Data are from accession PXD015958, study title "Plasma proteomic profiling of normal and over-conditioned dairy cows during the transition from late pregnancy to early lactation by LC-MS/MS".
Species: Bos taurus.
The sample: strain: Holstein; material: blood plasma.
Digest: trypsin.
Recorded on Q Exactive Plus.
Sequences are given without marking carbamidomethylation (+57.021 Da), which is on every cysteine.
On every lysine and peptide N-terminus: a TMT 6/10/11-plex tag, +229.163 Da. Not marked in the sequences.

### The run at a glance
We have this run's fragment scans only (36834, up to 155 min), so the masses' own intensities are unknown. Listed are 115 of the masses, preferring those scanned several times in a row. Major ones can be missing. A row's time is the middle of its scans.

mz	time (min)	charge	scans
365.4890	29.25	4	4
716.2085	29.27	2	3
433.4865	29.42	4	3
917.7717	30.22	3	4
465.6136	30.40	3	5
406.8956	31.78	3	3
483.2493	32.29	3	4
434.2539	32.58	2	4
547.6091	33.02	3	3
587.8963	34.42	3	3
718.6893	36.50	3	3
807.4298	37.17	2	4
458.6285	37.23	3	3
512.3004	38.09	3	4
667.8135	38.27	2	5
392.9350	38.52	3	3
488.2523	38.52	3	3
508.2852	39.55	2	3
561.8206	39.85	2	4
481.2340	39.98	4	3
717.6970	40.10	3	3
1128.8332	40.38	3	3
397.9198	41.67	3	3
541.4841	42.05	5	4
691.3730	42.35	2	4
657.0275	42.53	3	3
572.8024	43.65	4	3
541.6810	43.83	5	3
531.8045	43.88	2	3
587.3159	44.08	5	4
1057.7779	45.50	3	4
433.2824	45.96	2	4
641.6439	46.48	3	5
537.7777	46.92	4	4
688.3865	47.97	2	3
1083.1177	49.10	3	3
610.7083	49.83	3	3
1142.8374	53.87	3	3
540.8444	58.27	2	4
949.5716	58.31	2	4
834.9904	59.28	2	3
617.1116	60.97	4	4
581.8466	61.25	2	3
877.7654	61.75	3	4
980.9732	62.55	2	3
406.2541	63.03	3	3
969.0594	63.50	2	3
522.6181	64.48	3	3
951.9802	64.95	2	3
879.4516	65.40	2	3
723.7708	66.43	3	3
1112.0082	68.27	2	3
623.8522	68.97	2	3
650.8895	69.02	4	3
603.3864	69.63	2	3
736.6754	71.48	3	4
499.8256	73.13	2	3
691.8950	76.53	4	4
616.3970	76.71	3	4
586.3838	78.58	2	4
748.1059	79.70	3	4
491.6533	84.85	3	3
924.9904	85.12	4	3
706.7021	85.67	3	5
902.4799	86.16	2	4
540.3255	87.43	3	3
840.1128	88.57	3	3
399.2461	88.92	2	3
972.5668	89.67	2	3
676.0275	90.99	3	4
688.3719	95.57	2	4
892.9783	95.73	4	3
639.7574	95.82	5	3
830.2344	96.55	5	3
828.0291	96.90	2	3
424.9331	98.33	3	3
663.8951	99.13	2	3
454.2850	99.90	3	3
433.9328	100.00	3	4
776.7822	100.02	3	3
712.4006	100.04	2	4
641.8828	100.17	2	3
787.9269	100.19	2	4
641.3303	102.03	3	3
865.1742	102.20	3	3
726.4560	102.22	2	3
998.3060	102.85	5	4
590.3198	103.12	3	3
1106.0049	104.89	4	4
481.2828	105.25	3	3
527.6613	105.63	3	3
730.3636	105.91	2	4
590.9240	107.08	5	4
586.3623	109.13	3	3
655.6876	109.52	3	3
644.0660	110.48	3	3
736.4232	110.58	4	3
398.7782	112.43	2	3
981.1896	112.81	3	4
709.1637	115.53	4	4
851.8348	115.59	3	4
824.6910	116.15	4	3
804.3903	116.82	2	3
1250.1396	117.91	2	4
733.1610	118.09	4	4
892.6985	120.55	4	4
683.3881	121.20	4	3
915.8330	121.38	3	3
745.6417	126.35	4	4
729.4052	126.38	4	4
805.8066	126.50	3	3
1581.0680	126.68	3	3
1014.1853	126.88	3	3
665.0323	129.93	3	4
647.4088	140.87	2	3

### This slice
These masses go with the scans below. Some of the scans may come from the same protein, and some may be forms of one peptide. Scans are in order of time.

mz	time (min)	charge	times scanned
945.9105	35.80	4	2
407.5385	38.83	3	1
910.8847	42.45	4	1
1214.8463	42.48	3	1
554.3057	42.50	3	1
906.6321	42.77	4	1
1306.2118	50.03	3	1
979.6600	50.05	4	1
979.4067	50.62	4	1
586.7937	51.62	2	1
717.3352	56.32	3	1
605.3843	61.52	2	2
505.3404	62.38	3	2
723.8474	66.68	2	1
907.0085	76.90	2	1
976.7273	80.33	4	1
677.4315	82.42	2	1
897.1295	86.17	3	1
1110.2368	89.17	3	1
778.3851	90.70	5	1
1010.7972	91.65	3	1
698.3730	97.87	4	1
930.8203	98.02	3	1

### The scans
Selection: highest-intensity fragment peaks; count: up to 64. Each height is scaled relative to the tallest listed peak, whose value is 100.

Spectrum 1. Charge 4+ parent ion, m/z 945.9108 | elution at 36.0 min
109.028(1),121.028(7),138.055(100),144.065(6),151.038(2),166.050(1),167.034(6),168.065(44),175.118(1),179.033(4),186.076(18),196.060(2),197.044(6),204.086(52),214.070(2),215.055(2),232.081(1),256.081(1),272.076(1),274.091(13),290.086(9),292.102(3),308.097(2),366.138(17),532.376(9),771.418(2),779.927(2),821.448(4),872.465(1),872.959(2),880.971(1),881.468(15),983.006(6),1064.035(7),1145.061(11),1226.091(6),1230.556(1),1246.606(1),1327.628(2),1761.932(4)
Interpreted peaks: 175.118 (y1); 532.376 (y2); 138.055 (ox HexNAc fragment); 144.065 (ox HexNAc fragment); 168.065 (ox HexNAc-2H2O); 186.076 (ox HexNAc-H2O); 204.086 (ox HexNAc); 274.091 (ox NeuAc-H2O); 290.086 (ox NeuGc-H2O); 292.102 (ox NeuAc); 308.097 (ox NeuGc); 366.138 (ox HexHexNAc); 779.927 (Y0++); 881.468 (Y1++); 983.006 (Y2++); 1064.035 (Y3++); 1145.061 (Y4++); 1226.091 (Y5++); 1761.932 (Y1)
Possible peptides:
#1 N[Glycan:HexNAc4Hex5NeuAc1NeuGc1]ATQHMDKR picked at isotope +1: probable
Protein: Hemopexin (HPX, Q3SZV7)

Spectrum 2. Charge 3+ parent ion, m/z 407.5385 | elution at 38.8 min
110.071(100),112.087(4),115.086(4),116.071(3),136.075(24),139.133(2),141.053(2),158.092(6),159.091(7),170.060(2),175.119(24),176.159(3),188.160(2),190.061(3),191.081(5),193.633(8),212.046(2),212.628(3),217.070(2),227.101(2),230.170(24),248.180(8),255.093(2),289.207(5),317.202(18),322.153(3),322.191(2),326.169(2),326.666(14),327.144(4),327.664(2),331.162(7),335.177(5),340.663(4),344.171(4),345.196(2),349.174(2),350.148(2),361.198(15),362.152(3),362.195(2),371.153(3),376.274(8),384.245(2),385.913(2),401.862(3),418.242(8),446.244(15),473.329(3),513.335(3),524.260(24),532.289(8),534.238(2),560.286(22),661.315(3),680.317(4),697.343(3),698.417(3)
Interpreted peaks: 175.119 (y1); 361.198 (y2); 524.260 (y3); 661.315 (y4); 331.162 (y4++); 317.202 (b1); 446.244 (b2); 560.286 (b3); 697.343 (b4); 349.174 (b4++); 158.092 (y1-NH3); 344.171 (y2-NH3); 680.317 (b4-NH3); 340.663 (b4-NH3++); 289.207 (a1); 532.289 (a3); 401.862 (p-NH3+++); 322.153 (int YW-CO); 350.148 (int YW); 110.071 (immonium H); 112.087 (immonium R-NH3); 136.075 (immonium Y); 159.091 (immonium W); 230.170 (whole tag)
Possible peptides:
#1 SENHYWR: secure
Protein: Hemopexin (HPX, Q3SZV7)

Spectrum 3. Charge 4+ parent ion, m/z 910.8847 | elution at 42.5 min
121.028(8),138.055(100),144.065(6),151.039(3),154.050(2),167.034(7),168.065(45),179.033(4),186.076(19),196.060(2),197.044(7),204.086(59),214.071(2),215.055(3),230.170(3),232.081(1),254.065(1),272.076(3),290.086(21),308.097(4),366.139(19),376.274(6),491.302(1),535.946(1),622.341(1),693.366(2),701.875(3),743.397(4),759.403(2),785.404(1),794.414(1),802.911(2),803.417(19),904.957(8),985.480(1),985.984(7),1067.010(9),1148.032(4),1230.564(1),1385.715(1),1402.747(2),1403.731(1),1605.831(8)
Interpreted peaks: 376.274 (y1); 491.302 (y2); 622.341 (y3); 759.403 (y4); 138.055 (ox HexNAc fragment); 144.065 (ox HexNAc fragment); 168.065 (ox HexNAc-2H2O); 186.076 (ox HexNAc-H2O); 204.086 (ox HexNAc); 290.086 (ox NeuGc-H2O); 308.097 (ox NeuGc); 366.139 (ox HexHexNAc); 535.946 (Y1+++); 701.875 (Y0++); 803.417 (Y1++); 904.957 (Y2++); 985.984 (Y3++); 1067.010 (Y4++); 1148.032 (Y5++); 1402.747 (Y0); 1605.831 (Y1); 230.170 (whole tag)
Possible peptides:
#1 N[Glycan:HexNAc4Hex5NeuGc2]ATQHMDK picked at isotope +1: probable
Protein: Hemopexin (HPX, Q3SZV7)

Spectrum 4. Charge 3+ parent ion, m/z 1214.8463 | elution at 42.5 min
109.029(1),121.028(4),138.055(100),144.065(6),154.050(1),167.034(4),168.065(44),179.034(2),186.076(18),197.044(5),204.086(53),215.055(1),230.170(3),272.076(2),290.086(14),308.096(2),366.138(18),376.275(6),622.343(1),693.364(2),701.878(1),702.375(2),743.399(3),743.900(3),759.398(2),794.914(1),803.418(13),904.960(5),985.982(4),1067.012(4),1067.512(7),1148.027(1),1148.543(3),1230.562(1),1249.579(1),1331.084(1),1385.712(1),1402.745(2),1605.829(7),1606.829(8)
Interpreted peaks: 376.275 (y1); 622.343 (y3); 759.398 (y4); 138.055 (ox HexNAc fragment); 144.065 (ox HexNAc fragment); 168.065 (ox HexNAc-2H2O); 186.076 (ox HexNAc-H2O); 204.086 (ox HexNAc); 366.138 (ox HexHexNAc); 701.878 (Y0++); 803.418 (Y1++); 904.960 (Y2++); 985.982 (Y3++); 1067.012 (Y4++); 1148.027 (Y5++); 1402.745 (Y0); 1605.829 (Y1); 230.170 (whole tag); 702.375 (Y0++ M+1); 1067.512 (Y4++ M+1); 1606.829 (Y1 M+1)
Possible peptides:
#1 NATQHMDK carrying about 2239 Da of N-glycan of unsettled composition, taking the precursor as the M+1 isotope peak: probable
Protein: Hemopexin (HPX, Q3SZV7)

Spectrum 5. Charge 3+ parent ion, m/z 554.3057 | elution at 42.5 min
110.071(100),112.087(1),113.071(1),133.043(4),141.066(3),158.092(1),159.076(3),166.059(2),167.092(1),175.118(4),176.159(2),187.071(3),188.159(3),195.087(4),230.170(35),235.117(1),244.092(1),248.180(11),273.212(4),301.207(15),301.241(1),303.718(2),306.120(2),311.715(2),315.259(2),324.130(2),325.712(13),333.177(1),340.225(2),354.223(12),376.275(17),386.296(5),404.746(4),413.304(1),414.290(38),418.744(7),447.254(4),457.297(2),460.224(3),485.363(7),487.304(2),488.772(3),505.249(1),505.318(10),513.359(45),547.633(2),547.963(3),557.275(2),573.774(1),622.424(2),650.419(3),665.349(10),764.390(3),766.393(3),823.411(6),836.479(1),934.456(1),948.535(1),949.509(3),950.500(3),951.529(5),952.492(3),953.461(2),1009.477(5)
Interpreted peaks: 376.275 (y1); 505.318 (y2); 665.349 (y3); 333.177 (y3++); 766.393 (y4); 823.411 (y5); 1009.477 (y7); 573.774 (y8++); 301.207 (b1); 414.290 (b2); 513.359 (b3); 650.419 (b4); 325.712 (b4++); 354.223 (b5++); 836.479 (b6); 418.744 (b6++); 447.254 (b7++); 487.304 (y2-H2O); 934.456 (y6-H2O); 488.772 (b8-H2O++); 273.212 (a1); 386.296 (a2); 485.363 (a3); 622.424 (a4); 547.633 (p-H2O+++); 547.963 (p-NH3+++); 141.066 (int GT-H2O); 159.076 (int GT); 167.092 (int HG-CO); 187.071 (int GE); 195.087 (int HG); 244.092 (int GEG); 306.120 (int HGE-H2O); 324.130 (int HGE); 110.071 (immonium H); 133.043 (immonium C(cam)); 230.170 (whole tag)
Possible peptides:
#1 ALVHGEGTCEK picked at isotope +2: secure
Protein: Insulin-like growth factor-binding protein 2 (IGFBP2, P13384)

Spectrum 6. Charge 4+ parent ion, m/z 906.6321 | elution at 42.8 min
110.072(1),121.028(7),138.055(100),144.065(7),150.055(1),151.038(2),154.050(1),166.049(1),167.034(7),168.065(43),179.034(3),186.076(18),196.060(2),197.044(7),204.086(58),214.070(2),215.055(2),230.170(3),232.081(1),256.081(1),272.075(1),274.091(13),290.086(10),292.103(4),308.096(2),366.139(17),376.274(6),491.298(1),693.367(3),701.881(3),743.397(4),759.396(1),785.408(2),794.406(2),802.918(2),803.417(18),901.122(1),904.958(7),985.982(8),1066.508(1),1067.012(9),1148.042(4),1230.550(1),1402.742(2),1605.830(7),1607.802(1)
Interpreted peaks: 376.274 (y1); 491.298 (y2); 759.396 (y4); 138.055 (ox HexNAc fragment); 144.065 (ox HexNAc fragment); 168.065 (ox HexNAc-2H2O); 186.076 (ox HexNAc-H2O); 204.086 (ox HexNAc); 274.091 (ox NeuAc-H2O); 290.086 (ox NeuGc-H2O); 292.103 (ox NeuAc); 308.096 (ox NeuGc); 366.139 (ox HexHexNAc); 701.881 (Y0++); 803.417 (Y1++); 904.958 (Y2++); 985.982 (Y3++); 1067.012 (Y4++); 1148.042 (Y5++); 1402.742 (Y0); 1605.830 (Y1); 110.072 (immonium H); 230.170 (whole tag)
Possible peptides:
#1 N[Glycan:HexNAc4Hex5NeuAc1NeuGc1]ATQHMDK: probable
Protein: Hemopexin (HPX, Q3SZV7)

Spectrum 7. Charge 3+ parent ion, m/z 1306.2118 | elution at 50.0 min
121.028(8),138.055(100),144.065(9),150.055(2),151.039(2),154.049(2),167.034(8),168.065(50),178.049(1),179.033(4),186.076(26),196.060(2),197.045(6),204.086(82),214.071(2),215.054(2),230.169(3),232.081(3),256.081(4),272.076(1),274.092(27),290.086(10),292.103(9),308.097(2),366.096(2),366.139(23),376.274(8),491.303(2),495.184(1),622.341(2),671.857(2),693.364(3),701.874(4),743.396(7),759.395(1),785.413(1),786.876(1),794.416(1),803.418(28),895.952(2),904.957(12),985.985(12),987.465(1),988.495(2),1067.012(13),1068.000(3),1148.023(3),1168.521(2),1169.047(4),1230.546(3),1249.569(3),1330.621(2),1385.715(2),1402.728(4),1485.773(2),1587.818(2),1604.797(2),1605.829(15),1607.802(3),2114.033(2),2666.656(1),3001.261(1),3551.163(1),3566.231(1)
Interpreted peaks: 376.274 (y1); 491.303 (y2); 622.341 (y3); 759.395 (y4); 988.495 (y6); 138.055 (ox HexNAc fragment); 144.065 (ox HexNAc fragment); 168.065 (ox HexNAc-2H2O); 186.076 (ox HexNAc-H2O); 204.086 (ox HexNAc); 274.092 (ox NeuAc-H2O); 290.086 (ox NeuGc-H2O); 292.103 (ox NeuAc); 308.097 (ox NeuGc); 366.139 (ox HexHexNAc); 701.874 (Y0++); 803.418 (Y1++); 904.957 (Y2++); 985.985 (Y3++); 1067.012 (Y4++); 1148.023 (Y5++); 1402.728 (Y0); 1605.829 (Y1); 230.169 (whole tag)
Possible peptides:
#1 N[Glycan:HexNAc4Hex5NeuAc2NeuGc1]ATQHMDK picked at isotope +2: probable
Protein: Hemopexin (HPX, Q3SZV7)

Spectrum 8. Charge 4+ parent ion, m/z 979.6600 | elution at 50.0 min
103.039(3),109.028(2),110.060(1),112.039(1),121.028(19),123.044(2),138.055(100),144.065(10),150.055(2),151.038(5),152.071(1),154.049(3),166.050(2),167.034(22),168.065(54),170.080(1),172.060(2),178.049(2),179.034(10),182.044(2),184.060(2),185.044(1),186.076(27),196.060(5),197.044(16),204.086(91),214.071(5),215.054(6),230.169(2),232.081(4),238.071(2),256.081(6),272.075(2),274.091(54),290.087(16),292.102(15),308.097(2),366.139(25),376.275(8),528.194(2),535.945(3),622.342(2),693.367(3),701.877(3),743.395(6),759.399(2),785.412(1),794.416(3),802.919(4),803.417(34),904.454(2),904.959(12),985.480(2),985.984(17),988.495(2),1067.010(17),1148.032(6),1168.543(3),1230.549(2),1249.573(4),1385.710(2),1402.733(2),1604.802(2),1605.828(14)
Interpreted peaks: 376.275 (y1); 622.342 (y3); 759.399 (y4); 988.495 (y6); 138.055 (ox HexNAc fragment); 144.065 (ox HexNAc fragment); 168.065 (ox HexNAc-2H2O); 186.076 (ox HexNAc-H2O); 204.086 (ox HexNAc); 274.091 (ox NeuAc-H2O); 290.087 (ox NeuGc-H2O); 292.102 (ox NeuAc); 308.097 (ox NeuGc); 366.139 (ox HexHexNAc); 528.194 (ox Hex2HexNAc); 535.945 (Y1+++); 701.877 (Y0++); 803.417 (Y1++); 904.959 (Y2++); 985.984 (Y3++); 1067.010 (Y4++); 1148.032 (Y5++); 1402.733 (Y0); 1605.828 (Y1); 230.169 (whole tag)
Possible peptides:
#1 N[Glycan:HexNAc4Hex5NeuAc2NeuGc1]ATQHMDK picked at isotope +1: probable
Protein: Hemopexin (HPX, Q3SZV7)

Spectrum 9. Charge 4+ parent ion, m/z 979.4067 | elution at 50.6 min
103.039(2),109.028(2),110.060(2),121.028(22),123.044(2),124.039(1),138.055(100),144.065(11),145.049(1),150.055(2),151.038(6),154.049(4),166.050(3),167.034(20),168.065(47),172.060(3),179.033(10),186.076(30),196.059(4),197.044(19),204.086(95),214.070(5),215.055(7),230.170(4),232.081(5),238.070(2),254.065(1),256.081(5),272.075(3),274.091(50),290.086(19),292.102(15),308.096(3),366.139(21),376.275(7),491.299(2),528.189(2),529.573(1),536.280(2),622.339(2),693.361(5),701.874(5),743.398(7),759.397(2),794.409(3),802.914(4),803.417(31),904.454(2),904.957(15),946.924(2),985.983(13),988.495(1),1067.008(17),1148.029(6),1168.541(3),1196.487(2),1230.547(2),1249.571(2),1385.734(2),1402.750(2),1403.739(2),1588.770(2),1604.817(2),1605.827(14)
Interpreted peaks: 376.275 (y1); 491.299 (y2); 622.339 (y3); 759.397 (y4); 988.495 (y6); 138.055 (ox HexNAc fragment); 144.065 (ox HexNAc fragment); 168.065 (ox HexNAc-2H2O); 186.076 (ox HexNAc-H2O); 204.086 (ox HexNAc); 274.091 (ox NeuAc-H2O); 290.086 (ox NeuGc-H2O); 292.102 (ox NeuAc); 308.096 (ox NeuGc); 366.139 (ox HexHexNAc); 528.189 (ox Hex2HexNAc); 701.874 (Y0++); 803.417 (Y1++); 904.957 (Y2++); 985.983 (Y3++); 1067.008 (Y4++); 1148.029 (Y5++); 1402.750 (Y0); 1605.827 (Y1); 230.170 (whole tag)
Possible peptides:
#1 N[Glycan:HexNAc4Hex5NeuAc2NeuGc1]ATQHMDK: probable
Protein: Hemopexin (HPX, Q3SZV7)

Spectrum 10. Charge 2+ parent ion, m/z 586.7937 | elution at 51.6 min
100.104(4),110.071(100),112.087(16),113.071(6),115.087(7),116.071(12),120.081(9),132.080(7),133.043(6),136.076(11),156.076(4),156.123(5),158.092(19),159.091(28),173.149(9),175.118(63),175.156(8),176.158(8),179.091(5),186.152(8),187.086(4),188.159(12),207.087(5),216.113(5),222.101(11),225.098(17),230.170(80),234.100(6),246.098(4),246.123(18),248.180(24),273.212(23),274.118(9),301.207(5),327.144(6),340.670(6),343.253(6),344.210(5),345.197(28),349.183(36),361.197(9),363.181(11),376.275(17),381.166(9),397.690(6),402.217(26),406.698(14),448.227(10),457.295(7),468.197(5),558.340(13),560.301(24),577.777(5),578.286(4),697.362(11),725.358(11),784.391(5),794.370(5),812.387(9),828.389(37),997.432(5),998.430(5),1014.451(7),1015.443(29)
Interpreted peaks: 175.118 (y1); 361.197 (y2); 448.227 (y3); 828.389 (y6); 345.197 (b1); 402.217 (b2); 725.358 (b4); 363.181 (b4++); 812.387 (b5); 406.698 (b5++); 158.092 (y1-NH3); 794.370 (b5-H2O); 397.690 (b5-H2O++); 560.301 (a3); 697.362 (a4); 784.391 (a5); 207.087 (int HS-H2O); 225.098 (int HS); 246.123 (int SW-CO); 274.118 (int SW); 381.166 (int GWH); 468.197 (int GWHS); 110.071 (immonium H); 112.087 (immonium R-NH3); 159.091 (immonium W); 230.170 (whole tag)
Possible peptides:
#1 DGWHSWR: probable
Protein: Hemopexin (HPX, Q3SZV7)

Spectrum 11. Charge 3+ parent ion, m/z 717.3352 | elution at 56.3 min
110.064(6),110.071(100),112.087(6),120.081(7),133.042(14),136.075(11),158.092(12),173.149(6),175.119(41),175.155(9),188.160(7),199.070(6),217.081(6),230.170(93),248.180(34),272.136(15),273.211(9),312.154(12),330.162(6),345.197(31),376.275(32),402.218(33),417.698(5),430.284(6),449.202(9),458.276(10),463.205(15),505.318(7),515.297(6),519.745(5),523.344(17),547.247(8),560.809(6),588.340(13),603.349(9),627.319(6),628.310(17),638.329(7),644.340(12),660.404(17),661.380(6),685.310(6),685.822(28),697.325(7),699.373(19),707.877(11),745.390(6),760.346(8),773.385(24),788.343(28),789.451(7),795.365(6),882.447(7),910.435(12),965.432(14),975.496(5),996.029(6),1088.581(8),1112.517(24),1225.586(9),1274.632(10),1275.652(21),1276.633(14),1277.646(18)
Interpreted peaks: 175.119 (y1); 965.432 (y8); 1112.517 (y9); 1225.586 (y10); 402.218 (b2); 628.310 (b4); 788.343 (b5); 463.205 (b6++); 519.745 (b7++); 158.092 (y1-NH3); 760.346 (a5); 110.071 (immonium H); 112.087 (immonium R-NH3); 120.081 (immonium F); 133.042 (immonium C(cam)); 136.075 (immonium Y); 230.170 (whole tag)
Possible peptides:
#1 GDPECHLFYNEQQGAR: probable
Protein: Insulin-like growth factor-binding protein 2 (IGFBP2, P13384)

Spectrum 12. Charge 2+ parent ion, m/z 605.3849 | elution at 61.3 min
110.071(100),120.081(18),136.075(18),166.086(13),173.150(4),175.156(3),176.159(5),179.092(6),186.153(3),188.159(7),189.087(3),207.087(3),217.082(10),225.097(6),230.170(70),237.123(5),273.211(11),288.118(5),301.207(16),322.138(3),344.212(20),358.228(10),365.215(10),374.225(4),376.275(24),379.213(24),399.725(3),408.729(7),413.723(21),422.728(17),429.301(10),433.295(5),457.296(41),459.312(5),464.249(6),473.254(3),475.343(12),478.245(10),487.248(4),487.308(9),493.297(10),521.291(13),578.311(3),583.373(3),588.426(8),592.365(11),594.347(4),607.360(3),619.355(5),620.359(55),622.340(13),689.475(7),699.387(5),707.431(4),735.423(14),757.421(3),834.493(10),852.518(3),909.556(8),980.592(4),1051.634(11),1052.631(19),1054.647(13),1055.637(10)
Interpreted peaks: 376.275 (y1); 475.343 (y2); 588.426 (y3); 689.475 (y4); 909.556 (y6); 301.207 (b1); 358.228 (b2); 521.291 (b3); 622.340 (b4); 735.423 (b5); 834.493 (b6); 273.211 (a1); 493.297 (a3); 594.347 (a4); 707.431 (a5); 322.138 (int GYT); 136.075 (immonium Y); 230.170 (whole tag)
Possible peptides:
#1 AGYTLVK: secure
Protein: Hemopexin (HPX, Q3SZV7)

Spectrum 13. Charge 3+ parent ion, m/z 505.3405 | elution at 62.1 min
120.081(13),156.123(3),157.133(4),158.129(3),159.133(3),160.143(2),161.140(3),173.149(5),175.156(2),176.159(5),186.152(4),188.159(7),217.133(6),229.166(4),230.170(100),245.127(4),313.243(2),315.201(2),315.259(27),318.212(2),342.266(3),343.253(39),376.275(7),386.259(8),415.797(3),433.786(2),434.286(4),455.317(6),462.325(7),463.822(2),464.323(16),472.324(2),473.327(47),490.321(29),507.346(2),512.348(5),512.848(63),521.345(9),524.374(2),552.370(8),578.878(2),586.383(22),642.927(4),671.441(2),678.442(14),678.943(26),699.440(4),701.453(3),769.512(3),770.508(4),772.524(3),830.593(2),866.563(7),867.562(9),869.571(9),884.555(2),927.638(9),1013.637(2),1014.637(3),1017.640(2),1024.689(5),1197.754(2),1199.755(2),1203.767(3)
Interpreted peaks: 376.275 (y1); 473.327 (y2); 586.383 (y6++); 343.253 (b1); 927.638 (b4); 464.323 (b4++); 521.345 (b5++); 552.370 (b3-H2O); 455.317 (b4-H2O++); 315.259 (a1); 230.170 (whole tag)
Possible peptides:
#1 ILNKNPK: uncertain
Protein: Alkaline phosphatase, tissue-nonspecific isozyme (ALPL, P09487), if the peptide is right

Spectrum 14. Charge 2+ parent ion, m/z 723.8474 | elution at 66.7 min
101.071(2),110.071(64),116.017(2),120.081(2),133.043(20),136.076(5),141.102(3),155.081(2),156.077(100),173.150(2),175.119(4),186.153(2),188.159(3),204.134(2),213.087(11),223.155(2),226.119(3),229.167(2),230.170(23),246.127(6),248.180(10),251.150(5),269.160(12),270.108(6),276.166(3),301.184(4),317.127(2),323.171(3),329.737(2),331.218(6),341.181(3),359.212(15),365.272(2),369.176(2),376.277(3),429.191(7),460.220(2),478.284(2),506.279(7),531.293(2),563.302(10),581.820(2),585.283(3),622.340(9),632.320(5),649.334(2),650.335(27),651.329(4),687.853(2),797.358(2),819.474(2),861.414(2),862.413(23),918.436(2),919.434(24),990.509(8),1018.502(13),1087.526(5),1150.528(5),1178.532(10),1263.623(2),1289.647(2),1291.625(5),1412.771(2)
Interpreted peaks: 156.077 (y1); 269.160 (y2); 429.191 (y3); 585.283 (y5); 797.358 (y7); 359.212 (b1); 506.279 (b2); 563.302 (b3); 650.335 (b4); 862.413 (b6); 919.434 (b7); 1018.502 (b8); 1178.532 (b9); 1291.625 (b10); 251.150 (y2-H2O); 632.320 (b4-H2O); 331.218 (a1); 478.284 (a2); 622.340 (a4); 990.509 (a8); 1263.623 (a10); 213.087 (int PD); 270.108 (int PDG); 317.127 (int GVC); 369.176 (int PDGV); 110.071 (immonium H); 120.081 (immonium F); 133.043 (immonium C(cam)); 230.170 (whole tag)
Possible peptides:
#1 EFGSPDGVCLH: secure
Protein: Hemopexin (HPX, Q3SZV7)

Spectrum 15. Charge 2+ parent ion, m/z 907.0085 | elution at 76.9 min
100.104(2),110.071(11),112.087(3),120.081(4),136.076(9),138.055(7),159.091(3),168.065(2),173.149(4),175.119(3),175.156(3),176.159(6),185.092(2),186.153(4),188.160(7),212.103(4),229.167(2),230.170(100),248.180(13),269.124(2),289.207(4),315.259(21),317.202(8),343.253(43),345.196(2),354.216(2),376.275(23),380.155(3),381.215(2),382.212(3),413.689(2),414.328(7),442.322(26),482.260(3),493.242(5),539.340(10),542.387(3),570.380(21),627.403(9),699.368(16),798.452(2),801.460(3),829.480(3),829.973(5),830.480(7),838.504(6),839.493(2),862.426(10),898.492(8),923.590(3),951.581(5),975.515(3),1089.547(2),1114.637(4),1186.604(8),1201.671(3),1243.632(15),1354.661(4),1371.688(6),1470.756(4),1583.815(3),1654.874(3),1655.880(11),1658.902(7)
Interpreted peaks: 376.275 (y1); 539.340 (y2); 699.368 (y3); 862.426 (y4); 975.515 (y5); 1089.547 (y6); 1186.604 (y7); 1243.632 (y8); 1371.688 (y9); 1470.756 (y10); 343.253 (b1); 442.322 (b2); 570.380 (b3); 627.403 (b4); 838.504 (b6); 951.581 (b7); 1114.637 (b8); 1354.661 (y9-NH3); 315.259 (a1); 414.328 (a2); 542.387 (a3); 923.590 (a7); 898.492 (p-NH3++); 212.103 (int PN); 269.124 (int GPN); 136.076 (immonium Y); 230.170 (whole tag)
Possible peptides:
#1 LVQGPNLYCYK: secure
Protein: Hemopexin (HPX, Q3SZV7)

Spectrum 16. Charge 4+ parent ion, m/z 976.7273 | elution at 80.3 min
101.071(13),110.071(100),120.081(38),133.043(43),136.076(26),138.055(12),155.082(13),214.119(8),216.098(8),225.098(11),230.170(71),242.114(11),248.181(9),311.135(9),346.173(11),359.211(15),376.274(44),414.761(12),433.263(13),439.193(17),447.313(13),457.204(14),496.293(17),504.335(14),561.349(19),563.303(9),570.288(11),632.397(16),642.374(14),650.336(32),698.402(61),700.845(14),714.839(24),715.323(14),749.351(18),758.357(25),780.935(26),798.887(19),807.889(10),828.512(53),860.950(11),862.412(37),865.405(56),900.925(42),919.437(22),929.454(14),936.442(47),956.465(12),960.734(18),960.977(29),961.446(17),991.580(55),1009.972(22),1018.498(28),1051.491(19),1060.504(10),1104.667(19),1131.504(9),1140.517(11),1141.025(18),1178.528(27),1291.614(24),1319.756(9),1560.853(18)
Compared with scan 14, this peptide measures about 2457.20 Da heavier. The peaks in common include that scan's b1, b3, b4, b6, b7, b8, b9 and b10.
Interpreted peaks: 376.274 (y1); 504.335 (y2); 561.349 (y3); 632.397 (y4); 359.211 (b1); 563.303 (b3); 650.336 (b4); 862.412 (b6); 919.437 (b7); 1018.498 (b8); 1178.528 (b9); 1291.614 (b10); 714.839 (b11++); 758.357 (b12++); 807.889 (b13++); 865.405 (b14++); 900.925 (b15++); 936.442 (b16++); 1009.972 (b17++); 1060.504 (b18++); 1140.517 (b19++); 828.512 (y6-CH4SO); 991.580 (y7-CH4SO); 1319.756 (y10-CH4SO); 1560.853 (y13-CH4SO); 749.351 (b12-H2O++); 798.887 (b13-H2O++); 1051.491 (b18-H2O++); 1131.504 (b19-H2O++); 155.082 (int PG); 216.098 (int SQ); 225.098 (int HS); 242.114 (int GSP); 439.193 (int HSVD); 457.204 (int PGSSQ); 570.288 (int PGSSQL); 101.071 (immonium Q); 110.071 (immonium H); 120.081 (immonium F); 133.043 (immonium C(cam)); 136.076 (immonium Y); 230.170 (whole tag); 1141.025 (b19++ M+1)
Possible peptides:
#1 EFGSPDGVCLHSVDAAFTCPGSSQLYIM[Oxidation]AGQK: probable
Protein: Hemopexin (HPX, Q3SZV7)

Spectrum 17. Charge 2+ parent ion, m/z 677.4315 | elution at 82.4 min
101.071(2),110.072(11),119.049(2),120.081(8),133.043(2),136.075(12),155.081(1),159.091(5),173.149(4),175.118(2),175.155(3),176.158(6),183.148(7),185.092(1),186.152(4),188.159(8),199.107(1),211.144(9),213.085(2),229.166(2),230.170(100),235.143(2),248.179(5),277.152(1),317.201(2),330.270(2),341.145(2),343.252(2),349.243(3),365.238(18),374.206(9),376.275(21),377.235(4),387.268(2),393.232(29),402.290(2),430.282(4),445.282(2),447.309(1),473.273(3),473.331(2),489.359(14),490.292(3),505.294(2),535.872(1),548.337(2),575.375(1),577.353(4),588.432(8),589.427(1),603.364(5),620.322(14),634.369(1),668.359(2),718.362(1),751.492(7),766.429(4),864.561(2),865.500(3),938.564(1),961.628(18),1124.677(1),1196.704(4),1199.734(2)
Interpreted peaks: 376.275 (y1); 489.359 (y2); 588.432 (y3); 751.492 (y4); 961.628 (y6); 393.232 (b1); 490.292 (b2); 603.364 (b3); 766.429 (b4); 865.500 (b5); 365.238 (a1); 575.375 (a3); 374.206 (int PLY); 473.273 (int PLYV); 136.075 (immonium Y); 230.170 (whole tag)
Possible peptides:
#1 YPLYVLK: secure
Protein: Carboxypeptidase B2 (CPB2, Q2KIG3)

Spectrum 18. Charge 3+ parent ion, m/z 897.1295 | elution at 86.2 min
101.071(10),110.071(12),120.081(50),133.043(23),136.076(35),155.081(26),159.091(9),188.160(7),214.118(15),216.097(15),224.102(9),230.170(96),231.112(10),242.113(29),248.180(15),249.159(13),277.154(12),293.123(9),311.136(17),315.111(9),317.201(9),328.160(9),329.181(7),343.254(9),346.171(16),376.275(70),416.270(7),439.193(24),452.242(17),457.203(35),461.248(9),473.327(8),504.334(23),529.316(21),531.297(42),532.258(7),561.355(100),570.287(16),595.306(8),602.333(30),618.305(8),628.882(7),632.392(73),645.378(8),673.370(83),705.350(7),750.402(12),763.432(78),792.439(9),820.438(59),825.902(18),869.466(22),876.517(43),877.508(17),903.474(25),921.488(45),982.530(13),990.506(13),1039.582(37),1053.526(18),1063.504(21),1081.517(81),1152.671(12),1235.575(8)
Against scan 16, this peptide measures about 1214.51 Da lighter. The peaks in common include scan 16's y1, y2, y3 and y4.
Interpreted peaks: 376.275 (y1); 504.334 (y2); 561.355 (y3); 632.392 (y4); 763.432 (y5); 876.517 (y6); 1039.582 (y7); 1152.671 (y8); 317.201 (b1); 416.270 (b2); 531.297 (b3); 602.333 (b4); 673.370 (b5); 820.438 (b6); 921.488 (b7); 1081.517 (b8); 903.474 (b7-H2O); 1063.504 (b8-H2O); 645.378 (a5); 792.439 (a6); 1053.526 (a8); 155.081 (int PG); 216.097 (int SQ); 224.102 (int PGS-H2O); 242.113 (int PGS); 249.159 (int LY-CO); 277.154 (int LY); 315.111 (int CPG); 329.181 (int SQL); 457.203 (int PGSSQ); 570.287 (int PGSSQL); 101.071 (immonium Q); 120.081 (immonium F); 133.043 (immonium C(cam)); 136.076 (immonium Y); 230.170 (whole tag)
Possible peptides:
#1 SVDAAFTCPGSSQLYIMAGQK: secure
Protein: Hemopexin (HPX, Q3SZV7)

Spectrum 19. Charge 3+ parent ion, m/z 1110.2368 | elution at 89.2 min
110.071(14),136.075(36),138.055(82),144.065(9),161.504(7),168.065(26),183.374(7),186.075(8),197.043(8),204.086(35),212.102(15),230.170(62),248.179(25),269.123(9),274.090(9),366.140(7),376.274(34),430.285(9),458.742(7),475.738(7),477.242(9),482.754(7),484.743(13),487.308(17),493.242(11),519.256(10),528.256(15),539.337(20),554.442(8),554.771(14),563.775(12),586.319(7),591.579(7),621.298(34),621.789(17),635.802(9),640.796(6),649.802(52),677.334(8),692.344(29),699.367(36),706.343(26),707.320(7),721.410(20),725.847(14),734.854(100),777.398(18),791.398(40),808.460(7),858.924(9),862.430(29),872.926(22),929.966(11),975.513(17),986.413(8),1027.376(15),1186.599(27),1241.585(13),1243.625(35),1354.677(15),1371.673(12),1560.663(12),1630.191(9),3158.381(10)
Interpreted peaks: 376.274 (y1); 539.337 (y2); 699.367 (y3); 862.430 (y4); 975.513 (y5); 1186.599 (y7); 1243.625 (y8); 1371.673 (y9); 430.285 (b2); 487.308 (b3); 721.410 (b5); 808.460 (b6); 484.743 (b7++); 528.256 (b8++); 563.775 (b9++); 1241.585 (b10); 621.298 (b10++); 649.802 (b11++); 706.343 (b12++); 734.854 (b13++); 791.398 (b14++); 872.926 (b15++); 1354.677 (y9-NH3); 475.738 (b7-H2O++); 519.256 (b8-H2O++); 554.771 (b9-H2O++); 640.796 (b11-H2O++); 725.847 (b13-H2O++); 212.102 (int PN); 269.123 (int GPN); 110.071 (immonium H); 136.075 (immonium Y); 230.170 (whole tag)
Possible peptides:
#1 SLGPHSCSAN[Deamidated]GLGLYLVQGPNLYCYK picked at isotope +1: probable
Protein: Hemopexin (HPX, Q3SZV7)

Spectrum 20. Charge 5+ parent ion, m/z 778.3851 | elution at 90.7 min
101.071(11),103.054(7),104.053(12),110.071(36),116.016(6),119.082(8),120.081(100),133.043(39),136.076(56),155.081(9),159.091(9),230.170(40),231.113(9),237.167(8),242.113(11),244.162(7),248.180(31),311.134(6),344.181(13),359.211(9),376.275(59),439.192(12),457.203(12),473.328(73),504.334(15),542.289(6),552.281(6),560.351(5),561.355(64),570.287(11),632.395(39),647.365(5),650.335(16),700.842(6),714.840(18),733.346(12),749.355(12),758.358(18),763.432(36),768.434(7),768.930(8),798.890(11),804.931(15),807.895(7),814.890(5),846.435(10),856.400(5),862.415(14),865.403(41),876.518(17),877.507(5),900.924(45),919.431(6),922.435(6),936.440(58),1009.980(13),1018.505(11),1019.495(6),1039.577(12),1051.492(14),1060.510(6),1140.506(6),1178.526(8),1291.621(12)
Compared with scan 16, the neutral mass is about 15.99 Da lighter. Recurring here: that scan's b16++, b17++, b18++, b19++, y1, y2, y3 and y4.
Interpreted peaks: 376.275 (y1); 504.334 (y2); 561.355 (y3); 632.395 (y4); 763.432 (y5); 876.518 (y6); 1039.577 (y7); 804.931 (y13++); 359.211 (b1); 650.335 (b4); 862.415 (b6); 919.431 (b7); 1018.505 (b8); 1178.526 (b9); 1291.621 (b10); 714.840 (b11++); 758.358 (b12++); 807.895 (b13++); 865.403 (b14++); 900.924 (b15++); 936.440 (b16++); 1009.980 (b17++); 1060.510 (b18++); 1140.506 (b19++); 244.162 (y2-NH3++); 749.355 (b12-H2O++); 798.890 (b13-H2O++); 856.400 (b14-H2O++); 1051.492 (b18-H2O++); 155.081 (int PG); 242.113 (int GSP); 439.192 (int HSVD); 457.203 (int PGSSQ); 570.287 (int PGSSQL); 101.071 (immonium Q); 104.053 (immonium M); 110.071 (immonium H); 120.081 (immonium F); 133.043 (immonium C(cam)); 136.076 (immonium Y); 230.170 (whole tag)
Possible peptides:
#1 EFGSPDGVCLHSVDAAFTCPGSSQLYIMAGQK: secure
Protein: Hemopexin (HPX, Q3SZV7)

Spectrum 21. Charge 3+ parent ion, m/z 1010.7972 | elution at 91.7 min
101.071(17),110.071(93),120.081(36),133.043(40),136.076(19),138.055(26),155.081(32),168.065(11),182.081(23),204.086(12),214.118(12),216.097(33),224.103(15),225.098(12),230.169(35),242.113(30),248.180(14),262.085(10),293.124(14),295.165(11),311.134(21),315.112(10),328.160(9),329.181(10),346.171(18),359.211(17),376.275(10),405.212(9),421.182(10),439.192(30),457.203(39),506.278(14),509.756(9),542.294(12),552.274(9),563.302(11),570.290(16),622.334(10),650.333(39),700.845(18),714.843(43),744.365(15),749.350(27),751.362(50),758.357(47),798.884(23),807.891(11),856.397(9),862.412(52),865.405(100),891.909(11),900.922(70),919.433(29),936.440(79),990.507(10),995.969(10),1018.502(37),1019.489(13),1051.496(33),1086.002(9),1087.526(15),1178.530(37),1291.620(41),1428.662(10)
Against scan 20, the neutral mass is about 857.52 Da lighter. Recurring here: that scan's b9, b10, b11++, b12++, b13++, b14++, b15++ and b16++.
Interpreted peaks: 182.081 (y1); 295.165 (y2); 751.362 (y7); 359.211 (b1); 506.278 (b2); 563.302 (b3); 650.333 (b4); 862.412 (b6); 919.433 (b7); 1018.502 (b8); 1178.530 (b9); 1291.620 (b10); 714.843 (b11++); 758.357 (b12++); 807.891 (b13++); 865.405 (b14++); 900.922 (b15++); 936.440 (b16++); 405.212 (y3-H2O); 749.350 (b12-H2O++); 798.884 (b13-H2O++); 856.397 (b14-H2O++); 1051.496 (b18-H2O++); 622.334 (a4); 990.507 (a8); 155.081 (int PG); 216.097 (int SQ); 224.103 (int GSP-H2O); 225.098 (int HS); 242.113 (int GSP); 262.085 (int TC); 315.112 (int CPG); 329.181 (int SQL); 439.192 (int HSVD); 457.203 (int PGSSQ); 570.290 (int PGSSQL); 101.071 (immonium Q); 110.071 (immonium H); 120.081 (immonium F); 133.043 (immonium C(cam)); 136.076 (immonium Y); 230.169 (whole tag)
Possible peptides:
#1 EFGSPDGVCLHSVDAAFTCPGSSQLY: secure
Protein: Hemopexin (HPX, Q3SZV7)

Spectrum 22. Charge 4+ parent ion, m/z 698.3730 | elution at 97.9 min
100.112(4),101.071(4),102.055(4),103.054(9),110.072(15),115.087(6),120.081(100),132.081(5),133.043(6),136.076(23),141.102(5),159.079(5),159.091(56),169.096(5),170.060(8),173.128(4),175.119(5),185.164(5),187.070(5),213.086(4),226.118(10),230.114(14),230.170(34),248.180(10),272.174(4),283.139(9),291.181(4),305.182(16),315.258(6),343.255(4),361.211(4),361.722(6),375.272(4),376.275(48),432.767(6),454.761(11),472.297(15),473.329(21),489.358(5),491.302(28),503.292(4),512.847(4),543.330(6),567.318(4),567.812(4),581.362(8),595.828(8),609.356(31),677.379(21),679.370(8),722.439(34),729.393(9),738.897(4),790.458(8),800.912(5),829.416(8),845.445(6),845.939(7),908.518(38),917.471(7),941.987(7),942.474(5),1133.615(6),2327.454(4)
Interpreted peaks: 376.275 (y1); 491.302 (y2); 677.379 (y3); 790.458 (y4); 800.912 (y12++); 829.416 (y13++); 941.987 (y15++); 343.255 (b1); 472.297 (b2); 609.356 (b3); 305.182 (b3++); 722.439 (b4); 361.722 (b4++); 908.518 (b5); 454.761 (b5++); 503.292 (b6++); 1133.615 (b7); 567.318 (b7++); 595.828 (b8++); 729.393 (b11-H2O++); 315.258 (a1); 581.362 (a3); 226.118 (int PQ); 283.139 (int PQG); 101.071 (immonium Q); 102.055 (immonium E); 110.072 (immonium H); 120.081 (immonium F); 159.091 (immonium W); 230.170 (whole tag)
Possible peptides:
#1 IEHLWPQGPSTVDAAFLWDK with a sodium ion in place of a proton (+21.982 Da); the site is not settled: probable
Protein: Hemopexin (HPX, Q3SZV7)

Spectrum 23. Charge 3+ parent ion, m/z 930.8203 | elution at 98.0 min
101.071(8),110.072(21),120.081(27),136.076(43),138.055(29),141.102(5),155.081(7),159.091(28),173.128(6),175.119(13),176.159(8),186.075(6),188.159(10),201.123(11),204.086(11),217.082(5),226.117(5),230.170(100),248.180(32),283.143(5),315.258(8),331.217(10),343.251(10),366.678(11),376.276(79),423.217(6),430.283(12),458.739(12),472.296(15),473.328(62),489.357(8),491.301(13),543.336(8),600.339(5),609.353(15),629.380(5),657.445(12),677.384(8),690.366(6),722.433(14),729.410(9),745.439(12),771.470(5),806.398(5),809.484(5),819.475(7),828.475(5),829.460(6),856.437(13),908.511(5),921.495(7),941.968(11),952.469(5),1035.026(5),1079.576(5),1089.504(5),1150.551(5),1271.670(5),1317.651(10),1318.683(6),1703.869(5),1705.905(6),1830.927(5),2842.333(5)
Interpreted peaks: 376.276 (y1); 491.301 (y2); 677.384 (y3); 941.968 (y15++); 1035.026 (y16++); 343.251 (b1); 472.296 (b2); 609.353 (b3); 722.433 (b4); 908.511 (b5); 856.437 (b13++); 315.258 (a1); 101.071 (immonium Q); 110.072 (immonium H); 120.081 (immonium F); 159.091 (immonium W); 230.170 (whole tag)
Possible peptides:
#1 IEHLWPQGPSTVDAAFLWDK and a sodium ion in place of a proton (+21.982 Da), position not fixed by the fragments: uncertain
Protein: Hemopexin (HPX, Q3SZV7), if the peptide is right

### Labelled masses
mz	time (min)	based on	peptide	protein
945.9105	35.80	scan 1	N[Glycan:HexNAc4Hex5NeuAc1NeuGc1]ATQHMDKR picked at isotope +1	HPX
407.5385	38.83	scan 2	SENHYWR	HPX
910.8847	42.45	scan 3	N[Glycan:HexNAc4Hex5NeuGc2]ATQHMDK picked at isotope +1	HPX
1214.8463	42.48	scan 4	NATQHMDK with an N-glycan of about 2239 Da, composition not settled, taking the precursor as the M+1 isotope peak	HPX
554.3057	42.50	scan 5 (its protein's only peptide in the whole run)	ALVHGEGTCEK picked at isotope +2	IGFBP2 (rests on one peptide)
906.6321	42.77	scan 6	N[Glycan:HexNAc4Hex5NeuAc1NeuGc1]ATQHMDK	HPX
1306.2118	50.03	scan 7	N[Glycan:HexNAc4Hex5NeuAc2NeuGc1]ATQHMDK picked at isotope +2	HPX
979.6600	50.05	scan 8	N[Glycan:HexNAc4Hex5NeuAc2NeuGc1]ATQHMDK picked at isotope +1	HPX
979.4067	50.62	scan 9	N[Glycan:HexNAc4Hex5NeuAc2NeuGc1]ATQHMDK	HPX
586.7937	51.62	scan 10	DGWHSWR	HPX
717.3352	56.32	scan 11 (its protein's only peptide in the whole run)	GDPECHLFYNEQQGAR	IGFBP2 (rests on one peptide)
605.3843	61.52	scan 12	AGYTLVK	HPX
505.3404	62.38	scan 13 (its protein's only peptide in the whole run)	ILNKNPK (only a guess)	ALPL, if the peptide is right (rests on one peptide)
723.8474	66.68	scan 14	EFGSPDGVCLH	HPX
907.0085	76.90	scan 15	LVQGPNLYCYK	HPX
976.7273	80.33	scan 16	EFGSPDGVCLHSVDAAFTCPGSSQLYIM[Oxidation]AGQK	HPX
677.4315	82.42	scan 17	YPLYVLK	CPB2
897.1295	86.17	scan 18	SVDAAFTCPGSSQLYIMAGQK	HPX
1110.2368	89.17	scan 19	SLGPHSCSAN[Deamidated]GLGLYLVQGPNLYCYK picked at isotope +1	HPX
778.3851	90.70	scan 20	EFGSPDGVCLHSVDAAFTCPGSSQLYIMAGQK	HPX
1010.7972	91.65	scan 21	EFGSPDGVCLHSVDAAFTCPGSSQLY	HPX
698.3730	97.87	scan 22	IEHLWPQGPSTVDAAFLWDK with a sodium ion in place of a proton (+21.982 Da); the site is not settled	HPX
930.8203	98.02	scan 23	IEHLWPQGPSTVDAAFLWDK + a sodium ion in place of a proton (+21.982 Da) (site open) (only a guess)	HPX, if the peptide is right

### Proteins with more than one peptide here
- Scans 1, 2, 3, 4, 6, 7, 8, 9, 10, 12, 14, 15, 16, 18, 19, 20, 21 and 22: 12 peptides of Hemopexin (HPX, Q3SZV7). These scans cover residues 241-249, 271-277, 283-309, 326-332, 341-372 and 405-430 of its 459 residues. Scan 23 may belong here too.
- Scans 5 and 11: 2 peptides of Insulin-like growth factor-binding protein 2 (IGFBP2, P13384). These scans cover residues 115-125 and 294-309 of its 317 residues.